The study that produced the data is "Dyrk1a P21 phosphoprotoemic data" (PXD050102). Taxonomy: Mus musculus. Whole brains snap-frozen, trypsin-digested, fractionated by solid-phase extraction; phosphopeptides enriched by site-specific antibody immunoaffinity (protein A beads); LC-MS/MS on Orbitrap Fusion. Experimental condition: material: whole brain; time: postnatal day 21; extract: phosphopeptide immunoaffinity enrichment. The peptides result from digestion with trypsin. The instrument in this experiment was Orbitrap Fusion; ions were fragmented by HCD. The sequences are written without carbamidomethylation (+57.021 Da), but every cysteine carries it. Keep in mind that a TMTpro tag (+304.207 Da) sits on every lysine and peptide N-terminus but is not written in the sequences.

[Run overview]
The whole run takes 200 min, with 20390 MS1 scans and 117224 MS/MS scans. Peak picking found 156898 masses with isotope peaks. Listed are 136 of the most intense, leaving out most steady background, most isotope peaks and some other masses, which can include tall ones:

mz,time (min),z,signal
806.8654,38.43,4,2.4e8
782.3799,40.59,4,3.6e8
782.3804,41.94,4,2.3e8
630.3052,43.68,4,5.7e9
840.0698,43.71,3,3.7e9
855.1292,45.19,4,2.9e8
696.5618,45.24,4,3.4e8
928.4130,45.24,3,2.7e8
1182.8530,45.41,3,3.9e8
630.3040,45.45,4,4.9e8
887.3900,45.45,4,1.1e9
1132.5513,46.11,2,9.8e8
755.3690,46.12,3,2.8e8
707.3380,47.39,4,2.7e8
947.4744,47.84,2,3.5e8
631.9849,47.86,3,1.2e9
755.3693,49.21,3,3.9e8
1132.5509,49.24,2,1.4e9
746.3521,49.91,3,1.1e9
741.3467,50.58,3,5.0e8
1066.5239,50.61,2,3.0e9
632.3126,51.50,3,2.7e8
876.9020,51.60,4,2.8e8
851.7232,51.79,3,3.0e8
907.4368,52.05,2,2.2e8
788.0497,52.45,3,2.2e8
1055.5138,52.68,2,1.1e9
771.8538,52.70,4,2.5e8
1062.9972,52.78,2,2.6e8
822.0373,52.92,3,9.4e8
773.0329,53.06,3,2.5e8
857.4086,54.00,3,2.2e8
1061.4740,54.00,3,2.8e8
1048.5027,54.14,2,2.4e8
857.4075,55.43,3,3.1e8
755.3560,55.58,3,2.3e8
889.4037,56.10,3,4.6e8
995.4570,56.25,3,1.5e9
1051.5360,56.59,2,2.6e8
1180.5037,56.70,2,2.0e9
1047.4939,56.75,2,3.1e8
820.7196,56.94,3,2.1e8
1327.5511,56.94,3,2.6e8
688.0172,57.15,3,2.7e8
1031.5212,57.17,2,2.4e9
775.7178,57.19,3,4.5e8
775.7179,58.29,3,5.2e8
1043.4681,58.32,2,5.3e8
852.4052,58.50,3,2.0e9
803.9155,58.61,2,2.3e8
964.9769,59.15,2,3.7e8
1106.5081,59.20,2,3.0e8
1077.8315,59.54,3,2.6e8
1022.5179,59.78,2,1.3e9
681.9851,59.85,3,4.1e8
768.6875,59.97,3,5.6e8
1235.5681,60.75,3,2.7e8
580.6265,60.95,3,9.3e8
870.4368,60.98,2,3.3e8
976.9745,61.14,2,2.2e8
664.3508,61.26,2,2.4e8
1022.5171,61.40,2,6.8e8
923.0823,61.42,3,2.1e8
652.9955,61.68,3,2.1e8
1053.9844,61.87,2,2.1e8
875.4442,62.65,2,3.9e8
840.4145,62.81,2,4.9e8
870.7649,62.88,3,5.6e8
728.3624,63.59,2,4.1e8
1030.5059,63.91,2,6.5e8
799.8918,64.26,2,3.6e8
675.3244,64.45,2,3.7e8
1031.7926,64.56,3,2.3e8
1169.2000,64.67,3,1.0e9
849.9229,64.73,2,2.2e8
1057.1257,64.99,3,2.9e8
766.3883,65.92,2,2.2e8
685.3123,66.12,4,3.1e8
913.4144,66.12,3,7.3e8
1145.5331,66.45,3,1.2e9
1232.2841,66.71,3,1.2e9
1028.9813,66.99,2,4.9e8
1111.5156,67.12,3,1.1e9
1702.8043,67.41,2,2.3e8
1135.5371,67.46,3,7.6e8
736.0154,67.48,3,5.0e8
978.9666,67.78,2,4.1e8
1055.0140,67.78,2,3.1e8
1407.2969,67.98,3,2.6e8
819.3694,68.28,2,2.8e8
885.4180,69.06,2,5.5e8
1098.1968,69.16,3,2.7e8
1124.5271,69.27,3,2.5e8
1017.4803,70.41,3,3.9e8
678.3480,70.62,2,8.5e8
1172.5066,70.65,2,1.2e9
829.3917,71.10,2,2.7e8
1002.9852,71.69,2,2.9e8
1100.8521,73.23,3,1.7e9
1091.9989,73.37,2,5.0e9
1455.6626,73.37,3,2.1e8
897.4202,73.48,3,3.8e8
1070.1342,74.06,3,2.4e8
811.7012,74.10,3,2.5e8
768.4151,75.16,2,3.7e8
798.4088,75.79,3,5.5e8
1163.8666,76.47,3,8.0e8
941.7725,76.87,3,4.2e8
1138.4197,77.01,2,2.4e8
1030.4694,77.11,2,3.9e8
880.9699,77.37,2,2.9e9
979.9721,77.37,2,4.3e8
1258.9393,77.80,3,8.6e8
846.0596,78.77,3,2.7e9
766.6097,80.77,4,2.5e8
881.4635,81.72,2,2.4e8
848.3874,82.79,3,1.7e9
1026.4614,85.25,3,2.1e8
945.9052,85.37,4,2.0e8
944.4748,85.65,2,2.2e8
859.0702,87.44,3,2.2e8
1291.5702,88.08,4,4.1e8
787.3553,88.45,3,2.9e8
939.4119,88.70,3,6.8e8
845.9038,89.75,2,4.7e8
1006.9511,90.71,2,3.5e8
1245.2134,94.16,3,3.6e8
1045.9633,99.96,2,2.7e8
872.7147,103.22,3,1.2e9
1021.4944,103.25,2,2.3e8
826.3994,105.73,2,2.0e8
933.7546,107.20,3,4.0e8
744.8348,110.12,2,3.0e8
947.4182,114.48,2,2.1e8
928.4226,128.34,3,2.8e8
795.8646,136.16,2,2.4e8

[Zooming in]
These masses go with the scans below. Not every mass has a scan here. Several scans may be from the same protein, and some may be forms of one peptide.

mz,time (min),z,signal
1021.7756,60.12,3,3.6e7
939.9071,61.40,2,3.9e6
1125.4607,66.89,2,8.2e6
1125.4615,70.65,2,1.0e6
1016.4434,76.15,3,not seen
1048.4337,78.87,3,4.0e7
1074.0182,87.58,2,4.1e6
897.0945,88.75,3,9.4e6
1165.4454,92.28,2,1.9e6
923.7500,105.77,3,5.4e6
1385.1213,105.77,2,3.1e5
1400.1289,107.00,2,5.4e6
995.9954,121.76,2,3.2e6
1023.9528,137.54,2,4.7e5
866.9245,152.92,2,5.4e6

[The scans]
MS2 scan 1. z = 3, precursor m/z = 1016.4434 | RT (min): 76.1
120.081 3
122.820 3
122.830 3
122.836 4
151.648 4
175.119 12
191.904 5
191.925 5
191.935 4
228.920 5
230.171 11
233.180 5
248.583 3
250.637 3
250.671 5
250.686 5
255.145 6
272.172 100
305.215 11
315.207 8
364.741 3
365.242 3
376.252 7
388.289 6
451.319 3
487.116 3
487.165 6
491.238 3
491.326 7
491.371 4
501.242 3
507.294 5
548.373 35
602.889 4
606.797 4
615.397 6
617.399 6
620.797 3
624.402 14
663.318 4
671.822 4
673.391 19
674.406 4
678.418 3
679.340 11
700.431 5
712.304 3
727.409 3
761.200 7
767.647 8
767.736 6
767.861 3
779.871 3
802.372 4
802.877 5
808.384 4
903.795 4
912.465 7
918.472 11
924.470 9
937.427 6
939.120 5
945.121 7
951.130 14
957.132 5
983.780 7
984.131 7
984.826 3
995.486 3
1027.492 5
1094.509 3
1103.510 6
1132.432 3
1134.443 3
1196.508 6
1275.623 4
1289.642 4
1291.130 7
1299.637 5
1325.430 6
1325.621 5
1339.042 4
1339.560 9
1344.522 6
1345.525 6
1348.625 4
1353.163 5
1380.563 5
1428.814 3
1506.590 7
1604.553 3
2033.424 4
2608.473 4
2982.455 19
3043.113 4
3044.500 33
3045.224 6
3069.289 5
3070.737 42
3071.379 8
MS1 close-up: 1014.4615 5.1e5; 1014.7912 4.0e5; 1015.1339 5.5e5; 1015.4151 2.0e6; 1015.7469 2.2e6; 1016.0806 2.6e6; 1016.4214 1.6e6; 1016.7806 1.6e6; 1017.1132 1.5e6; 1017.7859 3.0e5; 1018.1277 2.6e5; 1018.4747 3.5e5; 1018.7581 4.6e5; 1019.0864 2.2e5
Peptide call: AMGDEESGDS[+79.9663]DGS[+79.9663]PKTS[+79.9663]PK
Probability correct: 90%
Source protein: Disks large-associated protein 3 (Dlgap3, Q6PFD5)
Interpreted peaks: whole tag (305.215); b1 (376.252); y1 (451.319); b2 (507.294); y2 (548.373); y3-H3PO4 (617.399); y6-H3PO4++ (624.402); y6++ (673.391); b4 (679.340); b5 (808.384); b6 (937.427); prec-H3PO4+++ (983.780); b9 (1196.508); b11-H3PO4 (1380.563)

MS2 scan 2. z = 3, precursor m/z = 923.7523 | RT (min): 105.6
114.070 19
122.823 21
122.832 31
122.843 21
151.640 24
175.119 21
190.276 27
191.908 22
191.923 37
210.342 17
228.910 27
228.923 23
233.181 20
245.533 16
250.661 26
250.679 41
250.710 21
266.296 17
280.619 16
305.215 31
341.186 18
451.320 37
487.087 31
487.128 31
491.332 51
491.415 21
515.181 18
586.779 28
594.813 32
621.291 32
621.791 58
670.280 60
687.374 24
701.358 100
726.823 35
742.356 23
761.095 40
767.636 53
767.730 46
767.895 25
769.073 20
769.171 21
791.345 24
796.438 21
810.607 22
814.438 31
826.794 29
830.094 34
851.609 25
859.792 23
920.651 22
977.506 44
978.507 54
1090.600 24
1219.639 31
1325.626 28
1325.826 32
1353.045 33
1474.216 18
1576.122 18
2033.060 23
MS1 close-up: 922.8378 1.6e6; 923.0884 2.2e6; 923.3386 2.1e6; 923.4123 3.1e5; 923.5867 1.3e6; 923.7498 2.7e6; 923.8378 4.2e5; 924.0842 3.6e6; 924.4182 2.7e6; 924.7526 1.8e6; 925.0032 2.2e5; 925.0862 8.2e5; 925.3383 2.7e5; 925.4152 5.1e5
Peptide call: HSSATES[+79.9663]ADS[+79.9663]IEIYIPEAQTR
Probability correct: 45%
Not ruled out: HSSAT[+79.9663]ESADS[+79.9663]IEIYIPEAQTR - 30%; HS[+79.9663]SATESADS[+79.9663]IEIYIPEAQTR - 5%
Source protein: Disks large-associated protein 3 (Dlgap3, Q6PFD5)
Interpreted peaks (best match): y1 (175.119); whole tag (305.215); b9-H3PO4++ (586.779); b10-H3PO4++ (670.280); b4 (687.374); y6 (701.358); b11-H3PO4++ (726.823); b12-H3PO4++ (791.345); y7-H2O (796.438); y7 (814.438); y8 (977.506); y8 isotope (978.507); y9 (1090.600); y10 (1219.639)

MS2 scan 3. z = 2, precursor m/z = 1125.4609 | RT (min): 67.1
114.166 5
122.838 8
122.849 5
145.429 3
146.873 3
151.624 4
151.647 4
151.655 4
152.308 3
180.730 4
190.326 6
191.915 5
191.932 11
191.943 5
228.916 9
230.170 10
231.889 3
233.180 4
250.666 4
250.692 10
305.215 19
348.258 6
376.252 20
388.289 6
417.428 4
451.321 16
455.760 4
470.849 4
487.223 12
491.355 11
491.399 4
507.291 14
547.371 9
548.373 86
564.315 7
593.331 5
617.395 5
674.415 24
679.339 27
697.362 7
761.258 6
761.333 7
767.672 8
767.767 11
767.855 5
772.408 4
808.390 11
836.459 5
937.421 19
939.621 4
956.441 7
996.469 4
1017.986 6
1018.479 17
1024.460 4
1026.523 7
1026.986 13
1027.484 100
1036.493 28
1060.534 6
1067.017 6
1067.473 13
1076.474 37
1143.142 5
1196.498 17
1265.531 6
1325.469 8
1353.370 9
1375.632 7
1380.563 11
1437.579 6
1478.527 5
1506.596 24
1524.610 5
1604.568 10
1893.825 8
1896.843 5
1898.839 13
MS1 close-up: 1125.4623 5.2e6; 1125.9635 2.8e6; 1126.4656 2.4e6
Relative to scan 1, this peptide measures about 797.40 Da lighter. The peaks in common include that scan's b1, b2, b4, b5, b6, b9, y1 and y2.
Peptide call: AMGDEESGDS[+79.9663]DGS[+79.9663]PK
Probability correct: 99%
Source protein: Disks large-associated protein 3 (Dlgap3, Q6PFD5)
Interpreted peaks: whole tag (305.215); a1 (348.258); b1 (376.252); y1 (451.321); b2 (507.291); y2 (548.373); b3 (564.315); y3-H3PO4 (617.395); y4-H3PO4 (674.415); b4 (679.339); y3-H2O (697.362); b5 (808.390); b6 (937.421); y6-H3PO4 (956.441); a7 (996.469); b7 (1024.460); prec-H3PO4++ (1076.474); b9 (1196.498); b10-H3PO4 (1265.531); b11-H3PO4 (1380.563); b12-H3PO4 (1437.579); b11 (1478.527); b13-H3PO4 (1604.568)

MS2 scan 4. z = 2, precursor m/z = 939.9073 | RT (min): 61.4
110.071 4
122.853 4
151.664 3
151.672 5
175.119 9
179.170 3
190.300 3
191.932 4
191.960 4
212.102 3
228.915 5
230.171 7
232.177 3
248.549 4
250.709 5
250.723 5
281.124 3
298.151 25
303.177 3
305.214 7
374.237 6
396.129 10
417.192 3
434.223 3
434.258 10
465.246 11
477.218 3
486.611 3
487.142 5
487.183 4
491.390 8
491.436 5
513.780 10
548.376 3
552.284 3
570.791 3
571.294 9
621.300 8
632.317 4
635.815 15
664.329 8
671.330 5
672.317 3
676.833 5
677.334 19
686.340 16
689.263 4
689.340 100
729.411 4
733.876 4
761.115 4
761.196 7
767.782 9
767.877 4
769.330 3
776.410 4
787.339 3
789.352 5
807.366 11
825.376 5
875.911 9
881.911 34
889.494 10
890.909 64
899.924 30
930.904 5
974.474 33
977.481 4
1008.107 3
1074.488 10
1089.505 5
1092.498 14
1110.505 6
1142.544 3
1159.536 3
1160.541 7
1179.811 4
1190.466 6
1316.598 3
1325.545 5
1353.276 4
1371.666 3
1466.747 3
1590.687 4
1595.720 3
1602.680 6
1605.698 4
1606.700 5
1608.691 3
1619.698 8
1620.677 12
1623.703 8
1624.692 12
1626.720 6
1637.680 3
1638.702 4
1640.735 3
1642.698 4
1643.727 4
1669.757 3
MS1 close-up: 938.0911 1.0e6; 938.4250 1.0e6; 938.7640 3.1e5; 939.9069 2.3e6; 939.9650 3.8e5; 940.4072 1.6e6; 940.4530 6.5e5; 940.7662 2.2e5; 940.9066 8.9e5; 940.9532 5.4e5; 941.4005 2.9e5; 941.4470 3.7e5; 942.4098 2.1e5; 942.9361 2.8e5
Peptide call: CSS[+79.9663]ADGLDGPTMGAR
Probability correct: 95%
Source protein: Disks large-associated protein 3 (Dlgap3, Q6PFD5)
Interpreted peaks: y1 (175.119); y3 (303.177); whole tag (305.214); y4-NH3 (417.192); y4 (434.223); b1 (465.246); b2 (552.284); b3-H3PO4 (621.300); y6 (632.317); y7-H2O (671.330); y7-NH3 (672.317); y7 (689.340); y8-NH3 (787.339); b5-H3PO4 (807.366); prec-H3PO4++ (890.909); prec-H2O++ (930.904); y10 (974.474); b7-H3PO4 (977.481); y11 (1089.505); b8-H3PO4 (1092.498); y12-H2O (1142.544); y12 (1160.541); b8 (1190.466); y14-H3PO4 (1316.598); b14-H3PO4 (1606.700)

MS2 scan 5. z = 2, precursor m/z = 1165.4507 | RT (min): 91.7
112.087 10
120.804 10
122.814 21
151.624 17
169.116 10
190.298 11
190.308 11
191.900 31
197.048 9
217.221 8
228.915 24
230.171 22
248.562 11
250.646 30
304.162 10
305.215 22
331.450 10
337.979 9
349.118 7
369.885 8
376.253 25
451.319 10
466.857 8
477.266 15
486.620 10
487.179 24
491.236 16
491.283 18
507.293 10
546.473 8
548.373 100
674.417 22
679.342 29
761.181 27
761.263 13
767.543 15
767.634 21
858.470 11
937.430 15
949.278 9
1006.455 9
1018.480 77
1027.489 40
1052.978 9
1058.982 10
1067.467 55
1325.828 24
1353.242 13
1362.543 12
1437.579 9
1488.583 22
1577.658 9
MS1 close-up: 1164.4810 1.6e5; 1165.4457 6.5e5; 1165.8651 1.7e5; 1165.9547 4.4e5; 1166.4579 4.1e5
Relative to scan 3, the neutral mass is about 79.98 Da heavier. Recurring here: scan 3's b1, b2, b4, b6, y1 and y2.
Peptide call: AMGDEES[+79.9663]GDS[+79.9663]DGS[+79.9663]PK
Probability correct: 90%
Source protein: Disks large-associated protein 3 (Dlgap3, Q6PFD5)
Interpreted peaks: whole tag (305.215); b1 (376.253); y1 (451.319); b2 (507.293); y2 (548.373); y4-H3PO4 (674.417); b4 (679.342); b6 (937.430); b7-H3PO4 (1006.455)

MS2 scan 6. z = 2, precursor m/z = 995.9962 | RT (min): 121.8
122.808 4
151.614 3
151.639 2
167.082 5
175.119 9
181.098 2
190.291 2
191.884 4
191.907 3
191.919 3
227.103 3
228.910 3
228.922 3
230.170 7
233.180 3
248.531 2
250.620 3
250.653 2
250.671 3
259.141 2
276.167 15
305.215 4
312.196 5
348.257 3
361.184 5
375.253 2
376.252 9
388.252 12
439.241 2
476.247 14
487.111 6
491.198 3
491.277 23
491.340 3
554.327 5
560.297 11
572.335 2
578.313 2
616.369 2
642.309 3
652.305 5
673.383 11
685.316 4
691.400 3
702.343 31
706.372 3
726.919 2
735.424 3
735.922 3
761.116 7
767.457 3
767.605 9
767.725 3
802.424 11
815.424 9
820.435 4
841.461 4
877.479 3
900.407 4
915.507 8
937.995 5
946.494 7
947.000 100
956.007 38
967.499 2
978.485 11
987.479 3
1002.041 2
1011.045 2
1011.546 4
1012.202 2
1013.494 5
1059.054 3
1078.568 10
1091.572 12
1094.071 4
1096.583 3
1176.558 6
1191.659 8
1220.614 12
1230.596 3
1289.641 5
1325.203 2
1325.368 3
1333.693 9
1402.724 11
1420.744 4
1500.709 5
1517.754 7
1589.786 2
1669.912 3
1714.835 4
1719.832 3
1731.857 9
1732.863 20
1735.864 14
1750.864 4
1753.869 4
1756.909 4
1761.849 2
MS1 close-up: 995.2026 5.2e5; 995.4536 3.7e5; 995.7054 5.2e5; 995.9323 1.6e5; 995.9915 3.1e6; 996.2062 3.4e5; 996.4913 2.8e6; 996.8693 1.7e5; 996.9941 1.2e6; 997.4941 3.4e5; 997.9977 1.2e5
Peptide call: ADSIEIY[+79.9663]IPEAQ[+0.9840]TR
Probability correct: 90%
Source protein: Disks large-associated protein 3 (Dlgap3, Q6PFD5) (or a close relative)
Interpreted peaks: y1 (175.119); int. PE (227.103); y2-NH3 (259.141); y2 (276.167); whole tag (305.215); a1 (348.257); b1 (376.252); y4 (476.247); b2 (491.277); b3-H2O (560.297); b3 (578.313); b4-H2O (673.383); y6-NH3 (685.316); b4 (691.400); y6 (702.343); b5-H2O (802.424); y7 (815.424); b5 (820.435); b6-H2O (915.507); prec-H3PO4++ (947.000); prec-NH3++ (987.479); b7 (1176.558); b8 (1289.641); y12 (1500.709)

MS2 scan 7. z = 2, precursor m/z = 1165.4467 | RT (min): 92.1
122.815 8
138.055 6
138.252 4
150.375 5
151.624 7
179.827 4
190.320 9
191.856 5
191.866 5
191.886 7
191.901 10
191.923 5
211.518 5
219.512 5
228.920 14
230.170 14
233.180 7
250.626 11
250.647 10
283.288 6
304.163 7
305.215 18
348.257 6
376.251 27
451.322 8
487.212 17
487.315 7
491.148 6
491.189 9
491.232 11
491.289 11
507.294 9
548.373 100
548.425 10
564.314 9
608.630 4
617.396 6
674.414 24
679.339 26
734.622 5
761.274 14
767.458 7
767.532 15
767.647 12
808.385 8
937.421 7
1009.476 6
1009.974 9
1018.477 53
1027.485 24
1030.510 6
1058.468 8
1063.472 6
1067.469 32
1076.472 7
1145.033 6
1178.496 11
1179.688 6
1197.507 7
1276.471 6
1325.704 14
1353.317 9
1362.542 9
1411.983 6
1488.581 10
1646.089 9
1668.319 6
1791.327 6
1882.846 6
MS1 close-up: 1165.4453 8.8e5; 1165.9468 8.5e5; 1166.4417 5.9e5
Same precursor as scan 5 and at about the same time. The peaks in common include that scan's b1, b2, b4, b6, y1 and y2.
Peptide call: AMGDEES[+79.9663]GDS[+79.9663]DGS[+79.9663]PK
Probability correct: 98%
Source protein: Disks large-associated protein 3 (Dlgap3, Q6PFD5)
Interpreted peaks: whole tag (305.215); a1 (348.257); b1 (376.251); y1 (451.322); b2 (507.294); y2 (548.373); b3 (564.314); y3-H3PO4 (617.396); y4-H3PO4 (674.414); b4 (679.339); b5 (808.385); b6 (937.421); b8-H3PO4 (1063.472); b9-H3PO4 (1178.496); b9 (1276.471)

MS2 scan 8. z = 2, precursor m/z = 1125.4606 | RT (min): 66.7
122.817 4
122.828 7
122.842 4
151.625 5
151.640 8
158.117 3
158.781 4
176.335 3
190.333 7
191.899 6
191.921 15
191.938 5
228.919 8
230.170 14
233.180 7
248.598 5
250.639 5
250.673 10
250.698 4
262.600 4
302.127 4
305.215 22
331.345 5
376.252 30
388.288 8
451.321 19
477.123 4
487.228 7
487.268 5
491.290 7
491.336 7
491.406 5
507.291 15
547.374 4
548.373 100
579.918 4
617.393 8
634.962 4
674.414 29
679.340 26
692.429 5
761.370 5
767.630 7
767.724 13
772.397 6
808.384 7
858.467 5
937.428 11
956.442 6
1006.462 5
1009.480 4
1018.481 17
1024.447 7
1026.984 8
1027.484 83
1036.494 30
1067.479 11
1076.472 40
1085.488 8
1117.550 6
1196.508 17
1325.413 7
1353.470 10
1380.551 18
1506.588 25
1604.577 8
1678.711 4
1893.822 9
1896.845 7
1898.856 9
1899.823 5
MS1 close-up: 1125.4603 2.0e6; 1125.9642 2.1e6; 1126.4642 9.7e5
The same precursor as scan 3 and at about the same time. Recurring here: that scan's b1, b2, b4, b5, b6, b9, y1 and y2.
Peptide call: AMGDEESGDS[+79.9663]DGS[+79.9663]PK
Probability correct: 99%
Source protein: Disks large-associated protein 3 (Dlgap3, Q6PFD5)
Interpreted peaks: whole tag (305.215); b1 (376.252); y1 (451.321); b2 (507.291); y2 (548.373); y3-H3PO4 (617.393); y4-H3PO4 (674.414); b4 (679.340); y4 (772.397); b5 (808.384); b6 (937.428); y6-H3PO4 (956.442); prec-H3PO4++ (1076.472); b9 (1196.508); b11-H3PO4 (1380.551); b13-H3PO4 (1604.577)

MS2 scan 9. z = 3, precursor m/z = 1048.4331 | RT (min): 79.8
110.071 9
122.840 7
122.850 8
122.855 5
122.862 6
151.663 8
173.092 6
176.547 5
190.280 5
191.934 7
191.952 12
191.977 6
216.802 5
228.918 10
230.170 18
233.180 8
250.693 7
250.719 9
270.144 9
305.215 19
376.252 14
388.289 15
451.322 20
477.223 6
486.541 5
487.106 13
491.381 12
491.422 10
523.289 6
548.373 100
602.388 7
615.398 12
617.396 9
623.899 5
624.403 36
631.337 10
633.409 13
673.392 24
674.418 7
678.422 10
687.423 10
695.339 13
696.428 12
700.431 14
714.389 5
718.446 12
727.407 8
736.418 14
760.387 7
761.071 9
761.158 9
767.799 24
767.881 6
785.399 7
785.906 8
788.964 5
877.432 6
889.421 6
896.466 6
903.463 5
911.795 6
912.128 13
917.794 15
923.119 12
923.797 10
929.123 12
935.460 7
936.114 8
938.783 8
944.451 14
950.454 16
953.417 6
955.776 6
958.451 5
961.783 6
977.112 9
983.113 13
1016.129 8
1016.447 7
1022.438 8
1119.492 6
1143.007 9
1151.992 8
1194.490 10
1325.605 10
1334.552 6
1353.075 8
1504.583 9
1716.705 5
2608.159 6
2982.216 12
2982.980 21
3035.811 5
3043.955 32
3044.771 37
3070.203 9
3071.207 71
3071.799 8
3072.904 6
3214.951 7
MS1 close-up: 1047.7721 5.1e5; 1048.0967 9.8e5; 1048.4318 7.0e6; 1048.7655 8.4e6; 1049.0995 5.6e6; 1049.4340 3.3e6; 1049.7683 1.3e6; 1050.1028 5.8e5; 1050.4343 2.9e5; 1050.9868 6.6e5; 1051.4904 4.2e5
Relative to scan 1, the neutral mass is about 95.97 Da heavier. Recurring here: scan 1's b1, y1, y2 and y6++.
Peptide call: AM[+15.9949]GDEES[+79.9663]GDS[+79.9663]DGS[+79.9663]PKTS[+79.9663]PK
Probability correct: 95%
Source protein: Disks large-associated protein 3 (Dlgap3, Q6PFD5)
Interpreted peaks: whole tag (305.215); b1 (376.252); y1 (451.322); b2 (523.289); y2 (548.373); y3-H3PO4 (617.396); y6-H3PO4++ (624.403); b4-CH4SO (631.337); y6++ (673.392); b4 (695.339); y4-H3PO4 (718.446); y8-H3PO4++ (736.418); y8++ (785.399); y8++ isotope (785.906); y10-H3PO4++ (877.432); b6-CH4SO (889.421); b6 (953.417); b7-H3PO4 (1022.438); b9-H3PO4 (1194.490)

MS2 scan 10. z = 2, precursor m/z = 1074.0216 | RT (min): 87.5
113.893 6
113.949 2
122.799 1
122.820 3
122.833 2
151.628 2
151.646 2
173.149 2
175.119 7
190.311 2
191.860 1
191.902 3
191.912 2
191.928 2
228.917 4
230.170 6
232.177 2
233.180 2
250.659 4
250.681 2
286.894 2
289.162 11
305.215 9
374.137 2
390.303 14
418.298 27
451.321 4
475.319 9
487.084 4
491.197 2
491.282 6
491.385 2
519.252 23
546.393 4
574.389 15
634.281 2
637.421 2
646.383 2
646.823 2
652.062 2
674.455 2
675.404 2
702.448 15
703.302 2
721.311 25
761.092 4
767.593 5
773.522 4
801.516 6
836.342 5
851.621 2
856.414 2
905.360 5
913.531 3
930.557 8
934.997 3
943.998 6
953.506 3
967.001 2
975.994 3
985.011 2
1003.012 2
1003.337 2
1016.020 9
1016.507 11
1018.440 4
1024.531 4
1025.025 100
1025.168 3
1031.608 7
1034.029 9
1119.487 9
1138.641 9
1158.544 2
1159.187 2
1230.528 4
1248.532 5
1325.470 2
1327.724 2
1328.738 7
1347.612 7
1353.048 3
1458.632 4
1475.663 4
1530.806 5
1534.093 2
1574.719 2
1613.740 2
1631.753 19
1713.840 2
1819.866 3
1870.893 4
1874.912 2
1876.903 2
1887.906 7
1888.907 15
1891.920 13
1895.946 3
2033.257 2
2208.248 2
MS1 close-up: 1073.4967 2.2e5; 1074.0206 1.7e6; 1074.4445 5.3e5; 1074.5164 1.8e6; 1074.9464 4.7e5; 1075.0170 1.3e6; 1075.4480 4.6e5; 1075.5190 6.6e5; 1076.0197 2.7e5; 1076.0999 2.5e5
Peptide call: IGVQVETIS[+79.9663]DSDTENR
Probability correct: 99%
Source protein: Disks large-associated protein 3 (Dlgap3, Q6PFD5)
Interpreted peaks: y1 (175.119); y2 (289.162); whole tag (305.215); a1 (390.303); b1 (418.298); b2 (475.319); y4 (519.252); a3 (546.393); b3 (574.389); y5 (634.281); a4 (674.455); b4 (702.448); y6-H2O (703.302); y6 (721.311); a5 (773.522); b5 (801.516); y7 (836.342); y8-H3PO4 (905.360); b6-NH3 (913.531); b6 (930.557); y8 (1003.337); y9-H3PO4 (1018.440); prec-H3PO4++ (1025.025); b7 (1031.608); y10-H3PO4 (1119.487); y11-H3PO4 (1248.532); b10-H3PO4 (1328.738); y12-H3PO4 (1347.612); y13-H3PO4 (1475.663); b12-H3PO4 (1530.806); y14-H3PO4 (1574.719); y15-H3PO4 (1631.753)

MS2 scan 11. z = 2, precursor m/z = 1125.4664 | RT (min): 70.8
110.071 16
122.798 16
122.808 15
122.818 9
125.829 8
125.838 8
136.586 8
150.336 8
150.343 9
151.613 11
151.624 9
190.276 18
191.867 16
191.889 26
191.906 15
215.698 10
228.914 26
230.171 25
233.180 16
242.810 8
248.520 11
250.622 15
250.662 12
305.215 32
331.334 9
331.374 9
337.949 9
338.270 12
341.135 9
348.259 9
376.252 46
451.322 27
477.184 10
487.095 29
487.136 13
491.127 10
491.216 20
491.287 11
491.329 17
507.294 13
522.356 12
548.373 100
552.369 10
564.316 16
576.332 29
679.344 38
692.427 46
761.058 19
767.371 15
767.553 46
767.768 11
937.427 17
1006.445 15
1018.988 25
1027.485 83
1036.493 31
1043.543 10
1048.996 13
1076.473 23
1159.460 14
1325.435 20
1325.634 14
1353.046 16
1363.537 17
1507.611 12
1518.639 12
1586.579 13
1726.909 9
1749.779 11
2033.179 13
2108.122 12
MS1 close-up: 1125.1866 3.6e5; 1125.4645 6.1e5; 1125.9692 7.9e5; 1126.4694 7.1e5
The same precursor as scan 3, but 4 min later. A modification may sit on another residue here, which would move the fragments between the two sites. The peaks in common include scan 3's b1, b2, b3, b4, b6, y1 and y2.
Peptide call: AMGDEES[+79.9663]GDS[+79.9663]DGSPK
Probability correct: 98%
Source protein: Disks large-associated protein 3 (Dlgap3, Q6PFD5)
Interpreted peaks: whole tag (305.215); a1 (348.259); b1 (376.252); y1 (451.322); b2 (507.294); y2 (548.373); b3 (564.316); b4 (679.344); y4 (692.427); b6 (937.427); b7-H3PO4 (1006.445); prec-H3PO4++ (1076.473)

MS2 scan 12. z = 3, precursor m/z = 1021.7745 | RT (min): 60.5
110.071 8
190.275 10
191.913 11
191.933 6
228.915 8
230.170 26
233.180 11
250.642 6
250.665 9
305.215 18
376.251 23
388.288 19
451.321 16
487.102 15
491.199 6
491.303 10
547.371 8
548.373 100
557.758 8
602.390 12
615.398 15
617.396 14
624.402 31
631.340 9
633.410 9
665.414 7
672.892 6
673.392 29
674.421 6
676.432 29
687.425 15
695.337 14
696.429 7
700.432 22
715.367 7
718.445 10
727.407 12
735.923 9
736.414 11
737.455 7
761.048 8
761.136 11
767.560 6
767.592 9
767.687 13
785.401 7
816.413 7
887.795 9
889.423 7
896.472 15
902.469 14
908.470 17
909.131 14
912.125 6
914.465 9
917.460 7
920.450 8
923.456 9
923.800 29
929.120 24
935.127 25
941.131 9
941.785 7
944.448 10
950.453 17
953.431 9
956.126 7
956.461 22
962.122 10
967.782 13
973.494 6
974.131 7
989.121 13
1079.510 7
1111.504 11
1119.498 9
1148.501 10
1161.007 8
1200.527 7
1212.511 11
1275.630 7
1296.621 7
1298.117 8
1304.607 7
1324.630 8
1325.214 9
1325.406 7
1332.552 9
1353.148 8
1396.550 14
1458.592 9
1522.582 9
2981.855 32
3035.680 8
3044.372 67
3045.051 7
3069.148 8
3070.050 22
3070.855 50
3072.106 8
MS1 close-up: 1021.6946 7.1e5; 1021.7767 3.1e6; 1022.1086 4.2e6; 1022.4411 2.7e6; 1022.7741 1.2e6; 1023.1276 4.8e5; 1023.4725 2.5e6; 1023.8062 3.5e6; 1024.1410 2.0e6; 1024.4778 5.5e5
Against scan 9, this peptide measures about 79.98 Da lighter. Shared peaks include that scan's b1, b4, b6, y1, y2, y6++ and y8++.
Peptide call: AM[+15.9949]GDEESGDS[+79.9663]DGS[+79.9663]PKTS[+79.9663]PK
Probability correct: 60%
Not ruled out: AM[+15.9949]GDEES[+79.9663]GDSDGS[+79.9663]PKTS[+79.9663]PK - 40%
Source protein: Disks large-associated protein 3 (Dlgap3, Q6PFD5)
Interpreted peaks (best match): whole tag (305.215); b1 (376.251); y1 (451.321); y2 (548.373); y3-H3PO4 (617.396); y6-H3PO4++ (624.402); b4-CH4SO (631.340); y6++ (673.392); b4 (695.337); y3 (715.367); y4-H3PO4 (718.445); y8-H3PO4++ (736.414); y8++ (785.401); y4 (816.413); b6-CH4SO (889.423); b6 (953.431); prec-H3PO4+++ (989.121); b9-CH4SO (1148.501); b9 (1212.511); b11-H3PO4 (1396.550)

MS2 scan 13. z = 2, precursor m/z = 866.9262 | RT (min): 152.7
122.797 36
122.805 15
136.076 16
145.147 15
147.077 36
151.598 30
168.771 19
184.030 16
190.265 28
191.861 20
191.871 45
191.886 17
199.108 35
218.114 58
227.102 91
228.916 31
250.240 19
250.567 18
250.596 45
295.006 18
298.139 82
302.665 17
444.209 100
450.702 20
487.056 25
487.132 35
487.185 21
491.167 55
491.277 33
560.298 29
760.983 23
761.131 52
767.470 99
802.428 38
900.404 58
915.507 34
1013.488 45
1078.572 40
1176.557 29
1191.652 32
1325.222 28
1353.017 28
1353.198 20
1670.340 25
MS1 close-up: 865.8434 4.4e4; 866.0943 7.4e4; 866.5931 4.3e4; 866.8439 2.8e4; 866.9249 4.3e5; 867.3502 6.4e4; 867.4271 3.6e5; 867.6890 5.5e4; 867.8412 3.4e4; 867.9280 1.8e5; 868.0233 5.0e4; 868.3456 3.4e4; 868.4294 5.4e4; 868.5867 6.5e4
Compared with scan 6, the neutral mass is about 258.14 Da lighter. Shared peaks include that scan's b2 and b7. Moved by the same mass: that scan's y4 to 218.114 (y2 here), y6 to 444.209 (y4 here).
Peptide call: ADS[+79.9663]IEIYIPEAQ
Probability correct: 99%
Source protein: Disks large-associated protein 3 (Dlgap3, Q6PFD5) (or a close relative)
Interpreted peaks: Imm-Y (136.076); y1 (147.077); y2 (218.114); int. PEA (298.139); y4 (444.209); b2 (491.277); b3-H3PO4 (560.298); b5-H3PO4 (802.428); b5 (900.404); b6-H3PO4 (915.507); b6 (1013.488); b7-H3PO4 (1078.572); b7 (1176.557); b8-H3PO4 (1191.652)

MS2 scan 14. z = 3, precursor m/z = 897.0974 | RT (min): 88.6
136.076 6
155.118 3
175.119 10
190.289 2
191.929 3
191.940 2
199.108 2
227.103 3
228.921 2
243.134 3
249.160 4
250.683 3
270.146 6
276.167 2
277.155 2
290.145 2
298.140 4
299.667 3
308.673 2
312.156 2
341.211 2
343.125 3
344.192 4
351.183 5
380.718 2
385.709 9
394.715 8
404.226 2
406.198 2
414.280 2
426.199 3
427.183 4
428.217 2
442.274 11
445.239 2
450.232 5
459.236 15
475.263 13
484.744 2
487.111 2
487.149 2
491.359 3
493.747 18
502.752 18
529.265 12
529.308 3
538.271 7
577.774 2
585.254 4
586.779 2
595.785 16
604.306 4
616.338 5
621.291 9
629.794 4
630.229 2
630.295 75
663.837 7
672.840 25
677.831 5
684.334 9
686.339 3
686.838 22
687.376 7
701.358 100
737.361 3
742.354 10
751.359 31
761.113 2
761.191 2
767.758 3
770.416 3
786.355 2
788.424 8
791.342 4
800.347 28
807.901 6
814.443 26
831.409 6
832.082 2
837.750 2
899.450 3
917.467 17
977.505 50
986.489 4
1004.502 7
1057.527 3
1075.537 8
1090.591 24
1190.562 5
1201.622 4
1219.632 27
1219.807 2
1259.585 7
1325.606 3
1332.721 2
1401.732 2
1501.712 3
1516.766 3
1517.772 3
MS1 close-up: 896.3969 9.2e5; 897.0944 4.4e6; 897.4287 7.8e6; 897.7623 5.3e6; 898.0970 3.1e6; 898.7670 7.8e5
Peptide call: HSSATESADS[+79.9663]IEIYIPEAQTR
Probability correct: 99%
Source protein: Disks large-associated protein 3 (Dlgap3, Q6PFD5)
Interpreted peaks: Imm-Y (136.076); y1 (175.119); int. PE-CO (199.108); int. PE (227.103); int. IE (243.134); int. IY-CO (249.160); y2 (276.167); int. IY (277.155); int. PEA (298.140); b3-H2O++ (299.667); b3++ (308.673); b4++ (344.192); y6++ (351.183); b5-H2O++ (385.709); b5++ (394.715); y3 (404.226); int. EIY (406.198); a1 (414.280); int. PEAQ (426.199); b1 (442.274); b6-H2O++ (450.232); b6++ (459.236); y4 (475.263); b7-H2O++ (493.747); b7++ (502.752); b8-H2O++ (529.265); b2 (529.308); b8++ (538.271); b9-H2O++ (586.779); b9++ (595.785); y5 (604.306); b3 (616.338); b10-H3PO4++ (630.295); y6-NH3 (684.334); b11-H3PO4++ (686.838); b4 (687.376); y6 (701.358); b12-H3PO4++ (751.359); b5-H2O (770.416); b5 (788.424); b12-H2O++ (791.342); b12++ (800.347); b13-H3PO4++ (807.901); y7 (814.443); b6-H2O (899.450); b6 (917.467); y8 (977.505); b7-H2O (986.489); b7 (1004.502); b8-H2O (1057.527); b8 (1075.537); y9 (1090.591); b9 (1190.562); y10-H2O (1201.622); y10 (1219.632); b10-H3PO4 (1259.585); y11 (1332.721); y12-H3PO4 (1401.732); b12-H3PO4 (1501.712); y13-H3PO4 (1516.766); y13-H3PO4 isotope (1517.772)

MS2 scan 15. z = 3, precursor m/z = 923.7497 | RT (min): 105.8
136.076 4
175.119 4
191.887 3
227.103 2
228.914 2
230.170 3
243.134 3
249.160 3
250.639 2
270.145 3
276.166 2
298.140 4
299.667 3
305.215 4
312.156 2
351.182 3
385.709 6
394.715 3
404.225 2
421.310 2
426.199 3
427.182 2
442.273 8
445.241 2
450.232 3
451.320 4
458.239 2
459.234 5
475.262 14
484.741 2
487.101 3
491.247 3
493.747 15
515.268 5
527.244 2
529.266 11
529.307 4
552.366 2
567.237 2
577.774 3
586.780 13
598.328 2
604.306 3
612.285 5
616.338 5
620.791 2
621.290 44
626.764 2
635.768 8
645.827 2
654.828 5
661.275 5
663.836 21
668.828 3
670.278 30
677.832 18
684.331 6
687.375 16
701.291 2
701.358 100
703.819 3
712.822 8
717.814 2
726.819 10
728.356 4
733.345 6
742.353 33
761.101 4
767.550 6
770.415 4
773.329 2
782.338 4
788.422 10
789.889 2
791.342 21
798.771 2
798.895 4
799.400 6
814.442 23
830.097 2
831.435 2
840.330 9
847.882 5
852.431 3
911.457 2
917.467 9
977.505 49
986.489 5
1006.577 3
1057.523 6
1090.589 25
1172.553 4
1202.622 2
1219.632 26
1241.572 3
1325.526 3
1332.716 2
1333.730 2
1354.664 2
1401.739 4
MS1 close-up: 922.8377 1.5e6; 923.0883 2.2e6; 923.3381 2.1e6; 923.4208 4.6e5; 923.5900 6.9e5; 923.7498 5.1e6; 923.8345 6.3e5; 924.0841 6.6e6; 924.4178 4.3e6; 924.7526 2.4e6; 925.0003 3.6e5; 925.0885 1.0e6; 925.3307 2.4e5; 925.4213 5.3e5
Against scan 14, the neutral mass is about 79.96 Da heavier. Shared peaks include that scan's y5, y6, y6++, y7, y8, y9, y10 and y11. Moved by the same mass, divided by the ion's charge: that scan's b9++ to 635.768, b12++ to 840.330.
Peptide call: HSSATES[+79.9663]ADS[+79.9663]IEIYIPEAQTR
Probability correct: 99%
Source protein: Disks large-associated protein 3 (Dlgap3, Q6PFD5)
Interpreted peaks: Imm-Y (136.076); y1 (175.119); int. PE (227.103); int. IE (243.134); y2 (276.166); int. PEA (298.140); b3-H2O++ (299.667); whole tag (305.215); y6++ (351.182); b5-H2O++ (385.709); b5++ (394.715); y3 (404.225); int. PEAQ (426.199); b1 (442.273); b6-H2O++ (450.232); y4-NH3 (458.239); b6++ (459.234); y4 (475.262); b7-H3PO4++ (493.747); int. PEAQT (527.244); b8-H3PO4++ (529.266); b2 (529.307); b9-H3PO4++ (586.780); b3-H2O (598.328); y5 (604.306); b3 (616.338); b9-H2O++ (626.764); b9++ (635.768); b10-H3PO4++ (670.278); y6-NH3 (684.331); b4 (687.375); y6 (701.358); b11-H3PO4++ (726.819); b5-H2O (770.415); b5 (788.422); b12-H3PO4++ (791.342); y7 (814.442); b12++ (840.330); b13-H3PO4++ (847.882); b6 (917.467); y8 (977.505); b7-H3PO4 (986.489); b8-H3PO4 (1057.523); y9 (1090.589); b9-H3PO4 (1172.553); y10 (1219.632); y11 (1332.716); y11 isotope (1333.730); y12-H3PO4 (1401.739)

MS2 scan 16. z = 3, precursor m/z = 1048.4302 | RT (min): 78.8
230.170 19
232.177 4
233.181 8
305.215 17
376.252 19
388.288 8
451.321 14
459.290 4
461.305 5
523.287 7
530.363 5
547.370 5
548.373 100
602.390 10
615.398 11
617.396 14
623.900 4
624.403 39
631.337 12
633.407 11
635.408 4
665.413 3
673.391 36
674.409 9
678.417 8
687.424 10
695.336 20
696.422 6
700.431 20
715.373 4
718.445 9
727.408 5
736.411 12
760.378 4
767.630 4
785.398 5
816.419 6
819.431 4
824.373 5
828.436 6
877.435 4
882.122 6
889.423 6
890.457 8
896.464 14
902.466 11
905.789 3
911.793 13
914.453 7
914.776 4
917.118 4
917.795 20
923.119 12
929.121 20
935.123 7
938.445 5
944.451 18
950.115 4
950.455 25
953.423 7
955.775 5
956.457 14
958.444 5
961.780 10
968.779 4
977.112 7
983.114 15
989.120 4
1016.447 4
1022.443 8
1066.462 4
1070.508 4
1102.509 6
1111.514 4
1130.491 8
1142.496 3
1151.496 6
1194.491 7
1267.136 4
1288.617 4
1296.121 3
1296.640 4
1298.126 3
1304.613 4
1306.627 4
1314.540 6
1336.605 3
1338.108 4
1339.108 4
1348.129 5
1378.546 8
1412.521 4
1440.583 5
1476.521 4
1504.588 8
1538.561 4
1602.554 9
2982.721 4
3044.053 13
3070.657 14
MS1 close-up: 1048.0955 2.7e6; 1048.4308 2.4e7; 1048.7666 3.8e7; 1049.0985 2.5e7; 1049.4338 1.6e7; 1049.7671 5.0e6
The same precursor as scan 9. Shared peaks include that scan's b1, b2, b4, b6, y1, y2, y6++ and y8++.
Peptide call: AM[+15.9949]GDEES[+79.9663]GDS[+79.9663]DGS[+79.9663]PKTS[+79.9663]PK
Probability correct: 95%
Source protein: Disks large-associated protein 3 (Dlgap3, Q6PFD5)
Interpreted peaks: whole tag (305.215); b1 (376.252); y1 (451.321); b2-CH4SO (459.290); b2 (523.287); y2-H2O (530.363); y2 (548.373); y3-H3PO4 (617.396); y6-H3PO4++ (624.403); b4-CH4SO (631.337); y6++ (673.391); b4 (695.336); y3 (715.373); y4-H3PO4 (718.445); y8-H3PO4++ (736.411); b5-CH4SO (760.378); y8++ (785.398); y4 (816.419); b5 (824.373); b6-CH4SO (889.423); b6 (953.423); b7-H3PO4 (1022.443); b9-H3PO4 (1194.491); b11-H3PO4 (1476.521)

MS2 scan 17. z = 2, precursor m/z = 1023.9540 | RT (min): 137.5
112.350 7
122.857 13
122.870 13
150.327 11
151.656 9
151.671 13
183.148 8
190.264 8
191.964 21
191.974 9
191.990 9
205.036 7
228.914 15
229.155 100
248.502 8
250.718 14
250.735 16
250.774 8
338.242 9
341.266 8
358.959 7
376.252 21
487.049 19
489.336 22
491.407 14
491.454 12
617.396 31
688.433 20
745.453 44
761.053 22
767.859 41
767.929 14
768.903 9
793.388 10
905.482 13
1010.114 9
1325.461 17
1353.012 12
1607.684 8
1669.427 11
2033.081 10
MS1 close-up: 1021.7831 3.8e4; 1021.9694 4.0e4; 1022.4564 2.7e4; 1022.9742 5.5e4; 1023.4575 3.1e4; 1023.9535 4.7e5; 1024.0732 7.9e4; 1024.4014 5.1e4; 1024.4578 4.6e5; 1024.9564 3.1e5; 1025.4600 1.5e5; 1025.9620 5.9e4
Peptide call: AIQAGCS[+79.9663]QDDDCLPL
Probability correct: 99%
Source protein: Disks large-associated protein 3 (Dlgap3, Q6PFD5)
Interpreted peaks: y2 (229.155); b1 (376.252); b2 (489.336); b3 (617.396); b4 (688.433); b5 (745.453); b6 (905.482); b12-H3PO4 (1607.684)

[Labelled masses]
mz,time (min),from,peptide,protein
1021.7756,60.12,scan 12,AM[+15.9949]GDEESGDS[+79.9663]DGS[+79.9663]PKTS[+79.9663]PK (site uncertain),Dlgap3
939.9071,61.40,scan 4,CSS[+79.9663]ADGLDGPTMGAR,Dlgap3
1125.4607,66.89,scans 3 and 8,AMGDEESGDS[+79.9663]DGS[+79.9663]PK,Dlgap3
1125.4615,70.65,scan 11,AMGDEES[+79.9663]GDS[+79.9663]DGSPK,Dlgap3
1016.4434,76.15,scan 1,AMGDEESGDS[+79.9663]DGS[+79.9663]PKTS[+79.9663]PK,Dlgap3
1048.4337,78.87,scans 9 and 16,AM[+15.9949]GDEES[+79.9663]GDS[+79.9663]DGS[+79.9663]PKTS[+79.9663]PK,Dlgap3
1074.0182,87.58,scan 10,IGVQVETIS[+79.9663]DSDTENR,Dlgap3
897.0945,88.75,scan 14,HSSATESADS[+79.9663]IEIYIPEAQTR,Dlgap3
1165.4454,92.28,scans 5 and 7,AMGDEES[+79.9663]GDS[+79.9663]DGS[+79.9663]PK,Dlgap3
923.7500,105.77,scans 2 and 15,HSSATES[+79.9663]ADS[+79.9663]IEIYIPEAQTR,Dlgap3
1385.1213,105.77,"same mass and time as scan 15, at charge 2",HSSATES[+79.9663]ADS[+79.9663]IEIYIPEAQTR,Dlgap3
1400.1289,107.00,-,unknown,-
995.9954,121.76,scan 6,ADSIEIY[+79.9663]IPEAQ[+0.9840]TR,Dlgap3 (or a close relative)
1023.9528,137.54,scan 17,AIQAGCS[+79.9663]QDDDCLPL,Dlgap3
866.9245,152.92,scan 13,ADS[+79.9663]IEIYIPEAQ,Dlgap3 (or a close relative)

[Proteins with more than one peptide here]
- Scans 1, 2, 3, 4, 5, 6, 7, 8, 9, 10, 11, 12, 13, 14, 15, 16 and 17: 8 peptides of Disks large-associated protein 3 (Dlgap3, Q6PFD5). These scans cover residues 398-416, 504-518, 577-591, 633-648 and 956-976 of its 977 residues. 2 of the peptides could also come from a close relative.